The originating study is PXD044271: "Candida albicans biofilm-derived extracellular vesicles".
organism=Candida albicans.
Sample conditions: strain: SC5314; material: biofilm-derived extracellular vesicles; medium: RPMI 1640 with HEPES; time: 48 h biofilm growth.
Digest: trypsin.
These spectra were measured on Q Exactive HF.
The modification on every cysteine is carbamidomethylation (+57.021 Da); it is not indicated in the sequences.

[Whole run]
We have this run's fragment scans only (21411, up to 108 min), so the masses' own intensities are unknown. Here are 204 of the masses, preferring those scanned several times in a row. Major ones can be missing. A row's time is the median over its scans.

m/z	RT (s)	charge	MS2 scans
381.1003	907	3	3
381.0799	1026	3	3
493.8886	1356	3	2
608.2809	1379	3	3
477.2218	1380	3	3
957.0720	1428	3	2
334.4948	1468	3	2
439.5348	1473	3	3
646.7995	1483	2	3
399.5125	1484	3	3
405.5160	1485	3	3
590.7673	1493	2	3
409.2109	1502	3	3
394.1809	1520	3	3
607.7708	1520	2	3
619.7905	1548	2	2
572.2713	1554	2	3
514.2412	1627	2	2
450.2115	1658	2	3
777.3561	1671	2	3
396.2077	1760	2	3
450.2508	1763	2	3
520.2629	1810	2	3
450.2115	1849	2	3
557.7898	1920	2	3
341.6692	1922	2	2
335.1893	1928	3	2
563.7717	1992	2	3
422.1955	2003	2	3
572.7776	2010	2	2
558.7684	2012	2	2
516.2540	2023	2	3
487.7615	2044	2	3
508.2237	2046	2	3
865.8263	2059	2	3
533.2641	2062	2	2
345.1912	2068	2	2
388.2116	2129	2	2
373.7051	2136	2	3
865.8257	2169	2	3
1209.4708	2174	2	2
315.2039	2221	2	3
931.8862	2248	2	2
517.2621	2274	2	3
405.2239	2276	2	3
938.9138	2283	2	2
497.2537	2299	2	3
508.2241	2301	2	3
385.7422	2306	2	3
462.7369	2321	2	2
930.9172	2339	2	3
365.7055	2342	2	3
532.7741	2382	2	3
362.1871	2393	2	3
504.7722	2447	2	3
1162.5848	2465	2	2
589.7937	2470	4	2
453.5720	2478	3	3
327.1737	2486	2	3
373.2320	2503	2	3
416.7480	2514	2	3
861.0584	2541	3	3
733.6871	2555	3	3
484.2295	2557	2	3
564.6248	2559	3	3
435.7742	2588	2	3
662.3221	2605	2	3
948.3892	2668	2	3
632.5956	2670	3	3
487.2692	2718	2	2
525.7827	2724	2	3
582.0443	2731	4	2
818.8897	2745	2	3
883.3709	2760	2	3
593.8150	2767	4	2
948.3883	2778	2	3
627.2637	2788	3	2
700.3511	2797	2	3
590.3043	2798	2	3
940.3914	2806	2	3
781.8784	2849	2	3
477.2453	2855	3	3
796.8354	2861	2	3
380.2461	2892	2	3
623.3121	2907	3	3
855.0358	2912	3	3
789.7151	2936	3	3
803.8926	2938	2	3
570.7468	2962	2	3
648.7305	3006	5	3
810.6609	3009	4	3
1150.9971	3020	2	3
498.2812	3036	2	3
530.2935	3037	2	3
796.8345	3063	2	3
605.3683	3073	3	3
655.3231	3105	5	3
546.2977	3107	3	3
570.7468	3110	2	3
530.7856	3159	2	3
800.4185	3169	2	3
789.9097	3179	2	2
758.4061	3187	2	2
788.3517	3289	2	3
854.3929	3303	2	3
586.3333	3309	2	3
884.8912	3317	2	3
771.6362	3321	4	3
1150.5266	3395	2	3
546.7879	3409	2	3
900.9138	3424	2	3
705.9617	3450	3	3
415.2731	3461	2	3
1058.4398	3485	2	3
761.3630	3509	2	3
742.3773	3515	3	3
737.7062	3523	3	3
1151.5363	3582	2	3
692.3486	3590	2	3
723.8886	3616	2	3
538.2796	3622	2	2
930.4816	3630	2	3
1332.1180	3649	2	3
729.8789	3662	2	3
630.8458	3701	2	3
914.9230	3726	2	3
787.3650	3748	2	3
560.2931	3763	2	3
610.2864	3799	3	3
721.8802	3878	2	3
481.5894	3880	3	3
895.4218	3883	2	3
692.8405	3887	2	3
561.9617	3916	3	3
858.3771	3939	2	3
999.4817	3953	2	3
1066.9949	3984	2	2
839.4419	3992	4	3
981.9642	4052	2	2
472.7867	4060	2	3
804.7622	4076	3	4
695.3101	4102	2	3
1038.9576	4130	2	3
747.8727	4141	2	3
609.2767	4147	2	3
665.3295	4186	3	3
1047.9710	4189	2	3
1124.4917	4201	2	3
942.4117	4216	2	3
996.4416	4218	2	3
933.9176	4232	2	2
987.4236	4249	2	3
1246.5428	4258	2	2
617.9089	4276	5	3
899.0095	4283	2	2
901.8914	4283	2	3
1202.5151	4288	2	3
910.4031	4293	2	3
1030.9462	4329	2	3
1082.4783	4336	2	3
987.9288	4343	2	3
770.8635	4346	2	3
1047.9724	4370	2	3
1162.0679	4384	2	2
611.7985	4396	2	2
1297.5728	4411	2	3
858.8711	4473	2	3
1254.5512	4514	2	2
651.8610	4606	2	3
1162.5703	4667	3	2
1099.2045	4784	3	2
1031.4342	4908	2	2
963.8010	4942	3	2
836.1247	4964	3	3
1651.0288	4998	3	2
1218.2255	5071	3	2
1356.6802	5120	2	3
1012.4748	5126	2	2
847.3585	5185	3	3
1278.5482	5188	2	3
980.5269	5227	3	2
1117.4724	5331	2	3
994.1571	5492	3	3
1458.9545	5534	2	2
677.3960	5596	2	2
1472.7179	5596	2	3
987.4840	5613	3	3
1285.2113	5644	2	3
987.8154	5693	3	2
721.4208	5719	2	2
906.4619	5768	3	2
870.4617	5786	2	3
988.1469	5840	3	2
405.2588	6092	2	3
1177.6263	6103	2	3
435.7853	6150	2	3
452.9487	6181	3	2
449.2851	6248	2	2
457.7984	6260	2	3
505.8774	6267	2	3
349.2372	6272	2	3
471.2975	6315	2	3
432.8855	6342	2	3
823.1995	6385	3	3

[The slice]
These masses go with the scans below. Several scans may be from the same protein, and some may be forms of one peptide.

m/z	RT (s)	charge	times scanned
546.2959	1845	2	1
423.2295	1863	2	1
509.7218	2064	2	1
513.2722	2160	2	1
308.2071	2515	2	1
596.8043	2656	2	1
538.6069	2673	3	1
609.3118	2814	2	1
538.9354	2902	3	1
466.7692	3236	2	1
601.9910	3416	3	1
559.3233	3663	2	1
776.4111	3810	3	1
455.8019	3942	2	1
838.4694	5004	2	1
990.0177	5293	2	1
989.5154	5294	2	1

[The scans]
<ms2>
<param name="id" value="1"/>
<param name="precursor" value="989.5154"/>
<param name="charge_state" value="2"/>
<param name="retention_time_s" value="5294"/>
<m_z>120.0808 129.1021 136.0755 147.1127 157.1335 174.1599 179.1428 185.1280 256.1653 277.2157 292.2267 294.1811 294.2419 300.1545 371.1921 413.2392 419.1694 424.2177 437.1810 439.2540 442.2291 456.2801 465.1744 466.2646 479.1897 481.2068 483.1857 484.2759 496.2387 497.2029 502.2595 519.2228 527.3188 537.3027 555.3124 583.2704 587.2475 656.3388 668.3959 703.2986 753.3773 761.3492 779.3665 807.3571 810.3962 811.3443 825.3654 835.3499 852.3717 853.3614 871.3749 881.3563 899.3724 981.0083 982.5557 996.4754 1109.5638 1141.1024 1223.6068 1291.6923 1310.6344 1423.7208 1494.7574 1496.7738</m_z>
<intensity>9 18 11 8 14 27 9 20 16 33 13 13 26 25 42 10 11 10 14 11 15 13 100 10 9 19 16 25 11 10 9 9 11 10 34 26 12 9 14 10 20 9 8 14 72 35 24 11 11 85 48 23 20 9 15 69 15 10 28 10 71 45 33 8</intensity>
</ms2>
Assignments: 810.3962 y_8 | 1310.6344 y_12 | 996.4754 y_9 | 1423.7208 y_13 | 371.1921 b_4 | 555.3124 b_6 | 1494.7574 y_14 | 1223.6068 y_11 | 583.2704 y_5 | 300.1545 int. LAD | 484.2759 b_5 | 753.3773 y_7 | 185.1280 b_2 | 129.1021 y_1-H2O | 256.1653 b_3 | 1109.5638 y_10 | 982.5557 b_10 | 157.1335 a_2 | 668.3959 b_7 | 456.2801 a_5 | 294.1811 y_2 | 527.3188 a_6 | 496.2387 y_4 | 413.2392 int. LADL | 537.3027 b_6-H2O | 466.2646 b_5-H2O | 981.0083 precursor-NH3++ | 120.0808 imm F | 147.1127 y_1
Possible peptides:
1. ALADLALSNIWGGLSSDFK (99%)
Protein: Golgi apparatus membrane protein TVP18 (TVP18, Q5APC0)

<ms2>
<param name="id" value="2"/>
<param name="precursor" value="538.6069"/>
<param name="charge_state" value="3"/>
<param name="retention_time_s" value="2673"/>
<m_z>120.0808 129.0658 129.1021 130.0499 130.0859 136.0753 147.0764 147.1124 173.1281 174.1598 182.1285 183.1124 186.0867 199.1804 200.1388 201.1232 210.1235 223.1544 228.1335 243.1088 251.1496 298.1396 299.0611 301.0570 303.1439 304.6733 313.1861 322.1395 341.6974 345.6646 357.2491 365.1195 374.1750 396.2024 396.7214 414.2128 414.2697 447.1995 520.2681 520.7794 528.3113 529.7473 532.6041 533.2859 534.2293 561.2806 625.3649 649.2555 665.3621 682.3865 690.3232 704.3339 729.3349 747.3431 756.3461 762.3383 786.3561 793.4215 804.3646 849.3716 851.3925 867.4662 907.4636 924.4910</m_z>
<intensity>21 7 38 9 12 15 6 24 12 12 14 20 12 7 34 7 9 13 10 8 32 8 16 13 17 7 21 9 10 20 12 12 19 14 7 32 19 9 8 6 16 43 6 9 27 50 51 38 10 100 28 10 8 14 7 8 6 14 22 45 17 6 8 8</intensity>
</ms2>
Assignments: 682.3865 y_7 | 625.3649 y_6 | 561.2806 b_4 | 129.1021 y_1-H2O | 251.1496 b_2 | 414.2128 b_3 | 690.3232 b_5 | 147.1124 y_1 | 804.3646 b_7 | 313.1861 y_6++ | 120.0808 imm F | 345.6646 b_5++ | 374.1750 b_6++ | 414.2697 y_4 | 528.3113 y_5 | 136.0753 imm Y | 396.2024 b_3-H2O | 747.3431 b_6 | 793.4215 y_8-NH3 | 223.1544 a_2 | 186.0867 int. GQ | 357.2491 y_3 | 130.0859 y_1-NH3 | 665.3621 y_7-NH3 | 341.6974 y_7++ | 533.2859 a_4 | 924.4910 y_10 | 907.4636 y_10-NH3 | 729.3349 b_6-H2O | 243.1088 int. GGQ | 304.6733 y_6-NH3++ | 786.3561 b_7-H2O | 867.4662 y_9 | 532.6041 precursor-H2O+++
Possible peptides:
1. HLYFEGGQGPNGPLK (99%)
Protein: Uncharacterized protein (CMI1, A0A1D8PPT3)

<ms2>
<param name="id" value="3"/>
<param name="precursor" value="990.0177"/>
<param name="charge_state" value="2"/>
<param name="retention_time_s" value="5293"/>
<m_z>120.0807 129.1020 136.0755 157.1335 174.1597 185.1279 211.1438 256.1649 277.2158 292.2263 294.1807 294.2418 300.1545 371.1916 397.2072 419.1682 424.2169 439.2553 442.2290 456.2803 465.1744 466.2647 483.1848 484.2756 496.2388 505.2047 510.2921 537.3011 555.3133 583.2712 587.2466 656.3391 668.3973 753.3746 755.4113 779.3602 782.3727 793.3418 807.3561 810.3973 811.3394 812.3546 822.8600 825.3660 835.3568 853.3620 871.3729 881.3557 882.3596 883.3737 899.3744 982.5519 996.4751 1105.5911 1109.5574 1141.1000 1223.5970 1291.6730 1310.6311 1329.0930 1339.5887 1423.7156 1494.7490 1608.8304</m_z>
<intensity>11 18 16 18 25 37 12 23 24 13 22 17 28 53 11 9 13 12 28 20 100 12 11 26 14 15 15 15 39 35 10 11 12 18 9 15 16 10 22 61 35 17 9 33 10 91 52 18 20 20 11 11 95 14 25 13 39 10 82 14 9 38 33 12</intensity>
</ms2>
Assignments: 996.4751 y_9 | 1310.6311 y_12 | 810.3973 y_8 | 371.1916 b_4 | 555.3133 b_6 | 1223.5970 y_11 | 1423.7156 y_13 | 185.1279 b_2 | 583.2712 y_5 | 1494.7490 y_14 | 300.1545 int. LAD | 484.2756 b_5 | 1109.5574 y_10 | 256.1649 b_3 | 294.1807 y_2 | 456.2803 a_5 | 129.1020 y_1-H2O | 157.1335 a_2 | 753.3746 y_7 | 537.3011 b_6-H2O | 496.2388 y_4 | 668.3973 b_7 | 466.2647 b_5-H2O | 982.5519 b_10 | 120.0807 imm F
Possible peptides:
1. ALADLALSNIWGGLSSDFK via the M+1 peak (99%)
Protein: Golgi apparatus membrane protein TVP18 (TVP18, Q5APC0)

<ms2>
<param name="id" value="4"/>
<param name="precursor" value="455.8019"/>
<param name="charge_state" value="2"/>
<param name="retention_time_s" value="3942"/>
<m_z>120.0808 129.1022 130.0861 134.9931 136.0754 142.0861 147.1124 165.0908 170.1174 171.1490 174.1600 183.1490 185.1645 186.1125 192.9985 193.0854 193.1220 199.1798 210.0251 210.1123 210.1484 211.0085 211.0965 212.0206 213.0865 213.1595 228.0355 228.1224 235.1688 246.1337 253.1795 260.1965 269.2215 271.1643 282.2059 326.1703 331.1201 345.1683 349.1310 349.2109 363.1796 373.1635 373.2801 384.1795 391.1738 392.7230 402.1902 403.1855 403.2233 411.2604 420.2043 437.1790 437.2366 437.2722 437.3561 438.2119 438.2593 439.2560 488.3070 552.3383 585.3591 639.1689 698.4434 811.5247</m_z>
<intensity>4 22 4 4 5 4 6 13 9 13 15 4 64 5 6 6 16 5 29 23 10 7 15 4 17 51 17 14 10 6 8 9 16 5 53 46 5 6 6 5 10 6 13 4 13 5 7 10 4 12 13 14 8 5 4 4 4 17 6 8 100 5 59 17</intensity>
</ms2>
Assignments: 585.3591 y_5 | 185.1645 a_2 | 698.4434 y_6 | 213.1595 b_2 | 326.1703 int. IPD | 129.1022 y_1-H2O | 811.5247 y_7 | 439.2560 int. LIPD | 373.2801 y_3 | 260.1965 y_2 | 147.1124 y_1 | 488.3070 y_4 | 130.0861 y_1-NH3
Possible peptides:
1. VLIPDILK (99%)
Protein: Dienelactone hydrolase domain-containing protein (CAALFM_C401840CA, A0A1D8PLD7)

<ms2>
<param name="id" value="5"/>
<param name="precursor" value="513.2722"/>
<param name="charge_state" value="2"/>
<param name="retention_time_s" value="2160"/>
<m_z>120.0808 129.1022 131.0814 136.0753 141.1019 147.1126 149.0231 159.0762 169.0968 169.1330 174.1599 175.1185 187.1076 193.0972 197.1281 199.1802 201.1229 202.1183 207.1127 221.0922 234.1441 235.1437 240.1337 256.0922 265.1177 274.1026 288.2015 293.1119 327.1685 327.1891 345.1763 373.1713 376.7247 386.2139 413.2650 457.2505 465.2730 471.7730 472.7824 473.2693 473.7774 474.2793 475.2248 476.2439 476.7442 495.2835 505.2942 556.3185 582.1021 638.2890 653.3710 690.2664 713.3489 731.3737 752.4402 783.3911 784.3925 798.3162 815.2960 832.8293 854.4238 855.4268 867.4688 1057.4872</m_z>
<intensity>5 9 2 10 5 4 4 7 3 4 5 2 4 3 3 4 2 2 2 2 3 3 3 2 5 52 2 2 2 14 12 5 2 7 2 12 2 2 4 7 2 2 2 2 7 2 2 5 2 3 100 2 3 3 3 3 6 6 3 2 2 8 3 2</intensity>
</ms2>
Assignments: 653.3710 y_7 | 274.1026 b_3 | 327.1891 y_7++ | 457.2505 y_5 | 345.1763 a_4 | 386.2139 y_4 | 159.0762 b_2 | 556.3185 y_6 | 373.1713 b_4 | 169.1330 int. VP-CO | 867.4688 y_9 | 752.4402 y_8 | 197.1281 int. VP | 175.1185 y_1 | 256.0922 b_3-H2O | 376.7247 y_8++ | 131.0814 a_2
Possible peptides:
1. TGDVPVAGPGR (99%)
Protein: Aldehyde dehydrogenase (CAALFM_C100410CA, A0A1D8PC76)

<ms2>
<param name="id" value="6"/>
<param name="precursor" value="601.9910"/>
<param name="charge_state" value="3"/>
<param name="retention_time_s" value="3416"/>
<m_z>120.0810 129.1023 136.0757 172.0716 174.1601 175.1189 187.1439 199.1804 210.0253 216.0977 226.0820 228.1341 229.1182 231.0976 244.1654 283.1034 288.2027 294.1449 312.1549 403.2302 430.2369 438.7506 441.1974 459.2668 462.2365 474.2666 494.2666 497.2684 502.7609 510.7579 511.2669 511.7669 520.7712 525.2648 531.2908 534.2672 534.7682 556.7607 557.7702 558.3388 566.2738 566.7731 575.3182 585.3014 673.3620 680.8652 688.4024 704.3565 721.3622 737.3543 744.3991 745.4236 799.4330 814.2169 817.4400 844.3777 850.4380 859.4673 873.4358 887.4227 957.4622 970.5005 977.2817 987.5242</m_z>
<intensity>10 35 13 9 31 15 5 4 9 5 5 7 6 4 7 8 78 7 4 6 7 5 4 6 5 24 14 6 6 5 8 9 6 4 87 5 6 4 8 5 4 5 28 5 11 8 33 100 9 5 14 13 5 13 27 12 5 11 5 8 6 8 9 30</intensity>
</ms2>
Assignments: 704.3565 y_6 | 288.2027 y_2 | 688.4024 b_6 | 987.5242 b_9 | 575.3182 b_5 | 817.4400 y_7 | 474.2666 y_4 | 175.1189 y_1 | 494.2666 b_9++ | 745.4236 b_7 | 859.4673 b_8 | 120.0810 imm F | 172.0716 int. GN | 970.5005 b_9-NH3 | 430.2369 b_8++ | 497.2684 y_13+++ | 403.2302 y_3 | 229.1182 int. DI | 799.4330 y_7-H2O | 462.2365 b_4 | 585.3014 y_5-H2O | 231.0976 int. TE
Possible peptides:
1. KGEFLLGNQLTEADIR (99%)
Protein: Glutathione S-transferase omega-like 2 (ECM4, A0A1D8PS56)

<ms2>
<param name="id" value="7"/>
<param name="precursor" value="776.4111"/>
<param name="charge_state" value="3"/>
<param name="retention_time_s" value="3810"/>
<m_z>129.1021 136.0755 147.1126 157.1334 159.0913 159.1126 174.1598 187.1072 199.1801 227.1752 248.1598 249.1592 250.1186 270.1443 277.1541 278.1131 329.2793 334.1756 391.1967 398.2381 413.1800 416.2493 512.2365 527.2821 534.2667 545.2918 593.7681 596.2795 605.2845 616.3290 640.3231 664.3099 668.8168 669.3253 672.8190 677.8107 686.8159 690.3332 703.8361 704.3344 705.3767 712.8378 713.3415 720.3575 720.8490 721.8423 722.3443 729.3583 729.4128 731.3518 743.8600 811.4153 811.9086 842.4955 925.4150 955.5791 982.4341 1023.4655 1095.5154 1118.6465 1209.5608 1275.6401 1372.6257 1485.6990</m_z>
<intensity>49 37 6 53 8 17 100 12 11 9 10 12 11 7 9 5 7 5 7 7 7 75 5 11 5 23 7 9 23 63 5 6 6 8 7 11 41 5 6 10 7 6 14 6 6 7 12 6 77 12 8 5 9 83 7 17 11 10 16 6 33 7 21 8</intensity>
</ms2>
Assignments: 842.4955 y_8 | 729.4128 y_7 | 416.2493 y_4 | 616.3290 y_6 | 129.1021 y_1-H2O | 686.8159 b_13++ | 136.0755 imm Y | 1209.5608 b_12 | 605.2845 b_12++ | 545.2918 y_5 | 1372.6257 b_13 | 159.1126 a_2 | 955.5791 y_9 | 1095.5154 b_11 | 187.1072 b_2 | 249.1592 int. YL-CO | 982.4341 b_10 | 250.1186 int. NY-CO | 527.2821 y_5-H2O | 199.1801 int. LL-CO | 677.8107 b_13-H2O++ | 248.1598 y_2 | 227.1752 int. LL | 277.1541 int. YL | 596.2795 b_12-H2O++ | 159.0913 imm W | 1485.6990 b_14 | 391.1967 int. INY | 925.4150 b_9 | 270.1443 int. PAT | 398.2381 y_4-H2O | 147.1126 y_1 | 1118.6465 y_10 | 278.1131 int. NY
Possible peptides:
1. SVSAWHEGAGINYLLIAEPATK (90%)
Protein: Uncharacterized protein (CMI1, A0A1D8PPT3)

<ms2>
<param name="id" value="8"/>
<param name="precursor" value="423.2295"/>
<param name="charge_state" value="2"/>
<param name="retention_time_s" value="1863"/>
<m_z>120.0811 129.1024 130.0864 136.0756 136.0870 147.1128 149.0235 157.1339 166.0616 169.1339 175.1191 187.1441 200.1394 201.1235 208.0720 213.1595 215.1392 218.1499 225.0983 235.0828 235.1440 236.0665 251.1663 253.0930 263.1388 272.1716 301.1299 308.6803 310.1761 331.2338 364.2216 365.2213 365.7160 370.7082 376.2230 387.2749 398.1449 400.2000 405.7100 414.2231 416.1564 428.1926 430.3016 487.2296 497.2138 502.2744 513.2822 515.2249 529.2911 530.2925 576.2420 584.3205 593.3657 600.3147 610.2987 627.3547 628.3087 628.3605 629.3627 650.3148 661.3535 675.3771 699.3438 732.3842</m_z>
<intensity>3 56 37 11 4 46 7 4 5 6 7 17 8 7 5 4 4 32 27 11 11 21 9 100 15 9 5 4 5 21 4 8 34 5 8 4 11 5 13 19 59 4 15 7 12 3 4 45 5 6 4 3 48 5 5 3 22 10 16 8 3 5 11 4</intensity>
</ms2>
Assignments: 253.0930 b_2 | 416.1564 b_3 | 129.1024 y_1-H2O | 593.3657 y_5 | 147.1128 y_1 | 515.2249 b_4 | 130.0864 y_1-NH3 | 365.7160 y_6++ | 218.1499 y_2 | 225.0983 a_2 | 628.3087 b_5 | 331.2338 y_3 | 414.2231 precursor-H2O++ | 263.1388 int. YV | 430.3016 y_4 | 497.2138 b_4-H2O | 398.1449 b_3-H2O | 235.1440 int. YV-CO | 235.0828 b_2-H2O | 136.0756 imm Y | 699.3438 b_6 | 376.2230 int. YVL | 200.1394 y_2-H2O | 487.2296 a_4 | 201.1235 y_2-NH3 | 301.1299 int. HY | 610.2987 b_5-H2O | 600.3147 a_5 | 400.2000 int. HYV | 513.2822 int. HYVL | 213.1595 int. VL
Possible peptides:
1. DHYVLAK (99%)
Protein: Uncharacterized protein (CMI1, A0A1D8PPT3)

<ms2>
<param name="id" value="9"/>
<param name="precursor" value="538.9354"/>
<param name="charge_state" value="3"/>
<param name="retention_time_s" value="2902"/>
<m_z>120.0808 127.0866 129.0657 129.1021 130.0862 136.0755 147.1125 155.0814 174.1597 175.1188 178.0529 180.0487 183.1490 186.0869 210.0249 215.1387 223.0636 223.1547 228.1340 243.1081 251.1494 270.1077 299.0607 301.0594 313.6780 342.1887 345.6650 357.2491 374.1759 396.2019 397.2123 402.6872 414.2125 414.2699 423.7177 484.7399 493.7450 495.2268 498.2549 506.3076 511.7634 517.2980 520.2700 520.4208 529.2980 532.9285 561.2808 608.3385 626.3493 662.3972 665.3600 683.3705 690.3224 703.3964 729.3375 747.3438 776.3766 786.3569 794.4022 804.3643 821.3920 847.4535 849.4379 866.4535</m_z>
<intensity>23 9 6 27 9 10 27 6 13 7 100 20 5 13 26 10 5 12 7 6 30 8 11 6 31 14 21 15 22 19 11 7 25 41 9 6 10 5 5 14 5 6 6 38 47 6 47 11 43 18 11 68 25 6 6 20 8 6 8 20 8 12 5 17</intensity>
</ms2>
Compared with scan 2, the neutral mass is about 0.99 Da heavier. The peaks in common include that scan's b_5, b_5++, b_6, b_6++, b_7, y_1, y_3 and y_4. Moved by the same mass, divided by the ion's charge: scan 2's y_5 to 529.2980, y_6 to 626.3493, y_6++ to 313.6780, y_7 to 683.3705, y_7++ to 342.1887.
Assignments: 683.3705 y_7 | 529.2980 y_5 | 561.2808 b_4 | 626.3493 y_6 | 414.2699 y_4 | 313.6780 y_6++ | 251.1494 b_2 | 129.1021 y_1-H2O | 147.1125 y_1 | 690.3224 b_5 | 414.2125 b_3 | 120.0808 imm F | 374.1759 b_6++ | 345.6650 b_5++ | 804.3643 b_7 | 747.3438 b_6 | 396.2019 b_3-H2O | 357.2491 y_3 | 342.1887 y_7++ | 186.0869 int. GQ | 223.1547 a_2 | 136.0755 imm Y | 127.0866 int. GP-CO | 130.0862 y_1-NH3 | 794.4022 y_8-NH3 | 270.1077 int. GPN(+0.98) | 402.6872 b_7++ | 729.3375 b_6-H2O | 786.3569 b_7-H2O | 155.0814 int. GP | 532.9285 precursor-H2O+++ | 243.1081 int. GGQ | 495.2268 b_9++
Possible peptides:
1. HLYFEGGQGPN(+0.98)GPLK (99%)
Protein: Uncharacterized protein (CMI1, A0A1D8PPT3)

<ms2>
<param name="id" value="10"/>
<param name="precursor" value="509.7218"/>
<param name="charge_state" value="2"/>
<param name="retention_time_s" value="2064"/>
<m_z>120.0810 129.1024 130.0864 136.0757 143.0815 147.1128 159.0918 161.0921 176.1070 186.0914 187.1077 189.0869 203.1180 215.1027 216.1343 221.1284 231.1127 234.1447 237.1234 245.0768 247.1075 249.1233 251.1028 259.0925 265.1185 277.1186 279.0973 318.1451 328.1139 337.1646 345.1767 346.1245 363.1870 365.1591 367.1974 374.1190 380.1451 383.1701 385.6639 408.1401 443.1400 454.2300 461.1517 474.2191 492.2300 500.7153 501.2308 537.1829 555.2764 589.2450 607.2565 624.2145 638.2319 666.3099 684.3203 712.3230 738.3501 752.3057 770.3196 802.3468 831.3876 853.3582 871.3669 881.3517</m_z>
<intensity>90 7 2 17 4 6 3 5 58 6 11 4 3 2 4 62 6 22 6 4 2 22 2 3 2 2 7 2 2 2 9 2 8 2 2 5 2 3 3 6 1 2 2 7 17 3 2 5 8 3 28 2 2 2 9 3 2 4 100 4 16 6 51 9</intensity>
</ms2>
Assignments: 770.3196 y_6 | 120.0810 imm F | 221.1284 a_2 | 871.3669 y_7 | 607.2565 y_5 | 249.1233 b_2 | 234.1447 y_2 | 492.2300 y_4 | 136.0757 imm Y | 345.1767 y_3-H2O | 363.1870 y_3 | 279.0973 int. YD | 474.2191 y_4-H2O | 129.1024 y_1-H2O | 237.1234 int. TY-CO | 231.1127 b_2-H2O | 408.1401 int. YDE | 147.1128 y_1 | 853.3582 y_7-H2O | 374.1190 int. DEE | 537.1829 int. YDEE | 216.1343 y_2-H2O | 245.0768 int. DE | 752.3057 y_6-H2O | 500.7153 precursor-H2O++ | 259.0925 int. EE | 385.6639 y_6++ | 589.2450 y_5-H2O | 247.1075 int. TY-H2O | 251.1028 int. YD-CO | 380.1451 int. TYD | 265.1185 int. TY | 130.0864 y_1-NH3 | 461.1517 int. DEES | 328.1139 int. EES-H2O | 346.1245 int. EES
Possible peptides:
1. FTYDEESK (99%)
Protein: Uncharacterized protein (CMI1, A0A1D8PPT3)
Probable second peptide in the scan: STFETSGYK (2+), giving 189.0869 b_2 | 367.1974 y_3 | 454.2300 y_4 | 555.2764 y_5 | 684.3203 y_6 | 831.3876 y_7

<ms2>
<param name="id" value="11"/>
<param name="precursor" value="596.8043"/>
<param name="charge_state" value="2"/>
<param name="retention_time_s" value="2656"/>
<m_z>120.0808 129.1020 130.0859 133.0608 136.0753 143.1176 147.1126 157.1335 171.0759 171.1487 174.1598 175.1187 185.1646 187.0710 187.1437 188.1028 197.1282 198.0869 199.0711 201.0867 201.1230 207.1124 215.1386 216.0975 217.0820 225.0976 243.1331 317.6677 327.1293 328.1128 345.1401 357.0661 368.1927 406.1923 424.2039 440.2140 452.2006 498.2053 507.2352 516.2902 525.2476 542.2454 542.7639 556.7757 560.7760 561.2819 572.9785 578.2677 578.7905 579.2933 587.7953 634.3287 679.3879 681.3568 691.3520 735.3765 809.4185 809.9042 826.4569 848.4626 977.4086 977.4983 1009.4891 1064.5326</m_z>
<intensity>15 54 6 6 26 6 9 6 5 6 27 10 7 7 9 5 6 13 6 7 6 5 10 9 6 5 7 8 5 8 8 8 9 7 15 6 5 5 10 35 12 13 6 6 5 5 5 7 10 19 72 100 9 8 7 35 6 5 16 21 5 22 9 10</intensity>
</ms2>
Assignments: 634.3287 y_5 | 587.7953 precursor-H2O++ | 735.3765 y_6 | 977.4983 y_8 | 848.4626 y_7 | 120.0808 imm F | 198.0869 b_2-H2O | 542.2454 b_5-NH3 | 175.1187 y_1 | 1064.5326 y_9 | 215.1386 int. LT | 368.1927 y_6++ | 216.0975 b_2 | 187.1437 int. LT-CO | 345.1401 b_3 | 317.6677 y_5++ | 328.1128 b_3-NH3 | 243.1331 int. EL | 440.2140 b_4-H2O | 217.0820 int. SE | 197.1282 int. LT-H2O | 199.0711 b_2-NH3 | 327.1293 b_3-H2O | 188.1028 a_2
Possible peptides:
1. QSELTPNFTR (85%)
Protein: Aldehyde dehydrogenase (CAALFM_C100410CA, A0A1D8PC76)

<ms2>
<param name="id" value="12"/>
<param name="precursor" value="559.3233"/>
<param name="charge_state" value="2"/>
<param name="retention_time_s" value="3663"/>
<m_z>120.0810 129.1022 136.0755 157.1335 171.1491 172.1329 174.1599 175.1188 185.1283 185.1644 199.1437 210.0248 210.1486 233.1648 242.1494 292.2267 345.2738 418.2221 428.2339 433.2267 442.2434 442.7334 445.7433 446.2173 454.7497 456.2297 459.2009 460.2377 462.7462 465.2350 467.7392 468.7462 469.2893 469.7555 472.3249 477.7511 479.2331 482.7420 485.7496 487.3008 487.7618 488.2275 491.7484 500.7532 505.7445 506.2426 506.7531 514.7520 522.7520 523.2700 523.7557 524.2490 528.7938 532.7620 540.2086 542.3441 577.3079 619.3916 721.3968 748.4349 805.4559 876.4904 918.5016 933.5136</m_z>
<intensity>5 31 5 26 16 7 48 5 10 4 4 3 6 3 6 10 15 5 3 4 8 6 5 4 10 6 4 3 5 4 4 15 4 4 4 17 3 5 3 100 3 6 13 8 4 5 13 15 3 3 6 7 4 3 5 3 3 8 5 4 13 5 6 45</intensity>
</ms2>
Assignments: 933.5136 y_9 | 157.1335 a_2 | 805.4559 y_7 | 185.1283 b_2 | 619.3916 y_5 | 242.1494 b_3 | 175.1188 y_1 | 876.4904 y_8 | 120.0810 imm F | 472.3249 y_4 | 748.4349 y_6
Possible peptides:
1. AIGAGEFALLR (99%)
Protein: Acyl-CoA dehydrogenase (CAALFM_CR08920WA, A0A1D8PTU4)

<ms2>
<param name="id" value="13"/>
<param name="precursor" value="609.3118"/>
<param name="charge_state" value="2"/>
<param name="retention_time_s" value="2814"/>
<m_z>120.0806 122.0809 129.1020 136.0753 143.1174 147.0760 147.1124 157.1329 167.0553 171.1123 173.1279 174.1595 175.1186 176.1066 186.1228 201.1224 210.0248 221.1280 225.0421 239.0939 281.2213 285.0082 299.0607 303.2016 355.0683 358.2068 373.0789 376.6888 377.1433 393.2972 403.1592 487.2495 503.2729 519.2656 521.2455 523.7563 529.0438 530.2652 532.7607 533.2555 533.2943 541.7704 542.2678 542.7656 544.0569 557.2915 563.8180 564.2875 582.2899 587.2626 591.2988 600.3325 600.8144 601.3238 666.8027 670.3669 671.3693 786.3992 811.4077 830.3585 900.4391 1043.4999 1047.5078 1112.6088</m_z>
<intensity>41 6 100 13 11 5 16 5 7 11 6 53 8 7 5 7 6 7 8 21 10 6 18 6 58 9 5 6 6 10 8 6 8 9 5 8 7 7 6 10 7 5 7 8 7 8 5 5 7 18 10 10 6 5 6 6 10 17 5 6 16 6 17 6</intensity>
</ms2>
Assignments: 129.1020 y_1-H2O | 120.0806 imm F | 786.3992 y_7 | 1047.5078 y_9 | 900.4391 y_8 | 147.1124 y_1 | 143.1174 a_2 | 171.1123 b_2 | 600.3325 y_5 | 671.3693 y_6 | 358.2068 y_3 | 377.1433 int. FND | 487.2495 y_4
Possible peptides:
1. VAFNDALENPK (99%)
Protein: Meiotic sister chromatid recombination protein 1 (CAALFM_CR09140CA, A0A1D8PTW2)

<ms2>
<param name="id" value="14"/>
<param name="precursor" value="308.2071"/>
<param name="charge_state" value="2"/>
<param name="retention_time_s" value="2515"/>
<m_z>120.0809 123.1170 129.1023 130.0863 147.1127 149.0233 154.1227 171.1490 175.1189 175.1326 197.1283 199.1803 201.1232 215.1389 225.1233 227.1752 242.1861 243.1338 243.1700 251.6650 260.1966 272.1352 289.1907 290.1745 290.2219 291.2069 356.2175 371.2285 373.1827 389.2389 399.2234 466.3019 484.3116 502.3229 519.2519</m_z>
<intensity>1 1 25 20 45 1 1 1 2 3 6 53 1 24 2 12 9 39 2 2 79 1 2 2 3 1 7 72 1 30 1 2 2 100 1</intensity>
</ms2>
Assignments: no assignments
Possible peptides: none found

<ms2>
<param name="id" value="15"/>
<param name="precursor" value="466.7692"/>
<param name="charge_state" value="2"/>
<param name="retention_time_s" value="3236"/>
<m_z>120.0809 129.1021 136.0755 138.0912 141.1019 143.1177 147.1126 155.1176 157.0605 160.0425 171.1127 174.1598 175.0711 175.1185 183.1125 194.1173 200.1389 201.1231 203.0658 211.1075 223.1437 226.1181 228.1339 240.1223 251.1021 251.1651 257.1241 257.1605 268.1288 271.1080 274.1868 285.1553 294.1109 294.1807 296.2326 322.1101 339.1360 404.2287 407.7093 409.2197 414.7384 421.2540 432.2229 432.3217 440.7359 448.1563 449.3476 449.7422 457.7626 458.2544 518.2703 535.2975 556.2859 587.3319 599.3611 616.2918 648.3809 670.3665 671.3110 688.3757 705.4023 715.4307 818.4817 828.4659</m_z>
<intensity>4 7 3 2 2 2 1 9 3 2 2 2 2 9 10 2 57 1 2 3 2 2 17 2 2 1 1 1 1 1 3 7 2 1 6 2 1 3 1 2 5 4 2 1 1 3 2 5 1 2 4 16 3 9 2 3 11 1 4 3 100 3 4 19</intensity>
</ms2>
Assignments: 705.4023 y_6 | 200.1389 a_2 | 228.1339 b_2 | 535.2975 y_4 | 648.3809 y_5 | 175.1185 y_1 | 285.1553 b_3 | 421.2540 y_3 | 120.0809 imm F | 818.4817 y_7 | 518.2703 y_4-NH3 | 274.1868 y_2 | 211.1075 b_2-NH3 | 404.2287 y_3-NH3 | 688.3757 y_6-NH3 | 143.1177 int. LG-CO | 432.2229 int. GLNF | 171.1127 int. LG | 458.2544 precursor-NH3++ | 257.1605 a_3 | 457.7626 precursor-H2O++ | 268.1288 b_3-NH3
Possible peptides:
1. NLGLNFVR (70%)
Probable second peptide in the scan: KDTAEAIDFFSR (3+), giving 409.2197 y_3 | 556.2859 y_4 | 616.2918 b_6 | 671.3110 y_5

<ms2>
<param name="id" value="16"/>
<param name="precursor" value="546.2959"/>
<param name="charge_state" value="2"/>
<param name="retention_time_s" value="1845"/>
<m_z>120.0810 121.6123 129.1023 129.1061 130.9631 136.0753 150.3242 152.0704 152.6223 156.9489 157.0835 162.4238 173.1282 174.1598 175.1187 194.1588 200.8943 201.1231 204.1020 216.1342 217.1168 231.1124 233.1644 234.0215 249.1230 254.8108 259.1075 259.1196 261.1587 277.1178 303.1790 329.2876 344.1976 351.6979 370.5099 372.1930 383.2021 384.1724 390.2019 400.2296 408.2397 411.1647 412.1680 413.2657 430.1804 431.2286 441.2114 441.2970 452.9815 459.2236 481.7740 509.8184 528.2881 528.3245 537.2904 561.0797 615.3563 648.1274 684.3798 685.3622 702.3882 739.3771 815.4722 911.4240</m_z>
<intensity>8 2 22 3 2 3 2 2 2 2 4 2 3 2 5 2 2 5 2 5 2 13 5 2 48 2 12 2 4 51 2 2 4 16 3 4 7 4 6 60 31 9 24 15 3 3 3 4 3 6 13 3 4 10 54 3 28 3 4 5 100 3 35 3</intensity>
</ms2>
Assignments: 702.3882 y_7 | 400.2296 y_4 | 537.2904 precursor-H2O++ | 277.1178 b_2 | 249.1230 a_2 | 815.4722 y_8 | 408.2397 y_8++ | 615.3563 y_6 | 351.6979 y_7++ | 481.7740 y_9++ | 259.1075 b_2-H2O | 528.3245 y_5 | 120.0810 imm F | 383.2021 y_4-NH3 | 459.2236 b_4-H2O | 390.2019 b_3 | 175.1187 y_1 | 201.1231 int. IS | 233.1644 int. FI-CO | 216.1342 int. SK | 685.3622 y_7-NH3 | 372.1930 b_3-H2O | 684.3798 y_7-H2O | 261.1587 int. FI | 173.1282 int. IS-CO | 303.1790 y_3
Possible peptides:
1. EFISSKPGAR (99%)
Protein: Glutathione S-transferase omega-like 2 (ECM4, A0A1D8PS56)

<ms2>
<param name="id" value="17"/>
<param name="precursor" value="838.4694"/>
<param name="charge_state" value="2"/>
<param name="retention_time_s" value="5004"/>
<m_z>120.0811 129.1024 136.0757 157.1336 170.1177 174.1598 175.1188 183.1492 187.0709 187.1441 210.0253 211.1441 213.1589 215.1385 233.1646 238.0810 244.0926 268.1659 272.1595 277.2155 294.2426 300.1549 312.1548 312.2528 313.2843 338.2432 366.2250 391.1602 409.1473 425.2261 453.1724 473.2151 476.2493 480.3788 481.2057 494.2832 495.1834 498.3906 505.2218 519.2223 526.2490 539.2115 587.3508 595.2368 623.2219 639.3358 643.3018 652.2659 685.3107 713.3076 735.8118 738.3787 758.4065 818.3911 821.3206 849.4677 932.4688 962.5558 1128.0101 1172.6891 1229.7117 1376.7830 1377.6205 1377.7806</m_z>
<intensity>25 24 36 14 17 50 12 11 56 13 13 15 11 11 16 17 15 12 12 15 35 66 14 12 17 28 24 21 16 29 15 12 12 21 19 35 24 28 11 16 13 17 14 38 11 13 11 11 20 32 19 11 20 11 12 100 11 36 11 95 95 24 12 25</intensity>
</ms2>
Assignments: 849.4677 y_7 | 1172.6891 y_10 | 1229.7117 y_11 | 300.1549 b_3 | 187.0709 b_2 | 962.5558 y_8 | 136.0757 imm Y | 1377.7806 y_12 isotope | 120.0811 imm F | 129.1024 y_1-H2O | 1376.7830 y_12 | 526.2490 y_4 | 639.3358 y_5 | 272.1595 a_3 | 268.1659 int. GPI
Possible peptides:
1. GEIFGPILPILTYDK (99%)
Protein: Aldehyde dehydrogenase (CAALFM_C100410CA, A0A1D8PC76)

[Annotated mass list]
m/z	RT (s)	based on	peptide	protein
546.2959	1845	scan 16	EFISSKPGAR	ECM4
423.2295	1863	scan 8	DHYVLAK	CMI1
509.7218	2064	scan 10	FTYDEESK	CMI1
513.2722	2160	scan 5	TGDVPVAGPGR	Aldehyde dehydrogenase (A0A1D8PC76)
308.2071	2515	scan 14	unknown	-
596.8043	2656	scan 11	QSELTPNFTR	Aldehyde dehydrogenase (A0A1D8PC76)
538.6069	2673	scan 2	HLYFEGGQGPNGPLK	CMI1
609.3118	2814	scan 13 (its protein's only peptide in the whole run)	VAFNDALENPK	Meiotic sister chromatid recombination protein 1 (A0A1D8PTW2) (rests on one peptide)
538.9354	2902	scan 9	HLYFEGGQGPN(+0.98)GPLK	CMI1
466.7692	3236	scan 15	NLGLNFVR (uncertain)	-
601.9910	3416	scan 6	KGEFLLGNQLTEADIR	ECM4
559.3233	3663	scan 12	AIGAGEFALLR	Acyl-CoA dehydrogenase (A0A1D8PTU4)
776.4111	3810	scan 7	SVSAWHEGAGINYLLIAEPATK	CMI1
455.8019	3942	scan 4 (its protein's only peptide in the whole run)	VLIPDILK	Dienelactone hydrolase domain-containing protein (A0A1D8PLD7) (rests on one peptide)
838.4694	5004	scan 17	GEIFGPILPILTYDK	Aldehyde dehydrogenase (A0A1D8PC76)
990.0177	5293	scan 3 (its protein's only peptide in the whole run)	ALADLALSNIWGGLSSDFK via the M+1 peak	TVP18 (rests on one peptide)
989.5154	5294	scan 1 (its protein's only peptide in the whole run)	ALADLALSNIWGGLSSDFK	TVP18 (rests on one peptide)

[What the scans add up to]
- Scans 2, 7, 8, 9 and 10: 4 peptides of Uncharacterized protein (CMI1, A0A1D8PPT3). These scans cover residues 43-87 and 142-148 of its 167 residues.
- Scans 5, 11 and 17: 3 peptides of Aldehyde dehydrogenase (CAALFM_C100410CA, A0A1D8PC76). These scans cover residues 165-174, 365-379 and 509-519 of its 542 residues.
- Scans 6 and 16: 2 peptides of Glutathione S-transferase omega-like 2 (ECM4, A0A1D8PS56). These scans cover residues 26-35 and 235-250 of its 334 residues.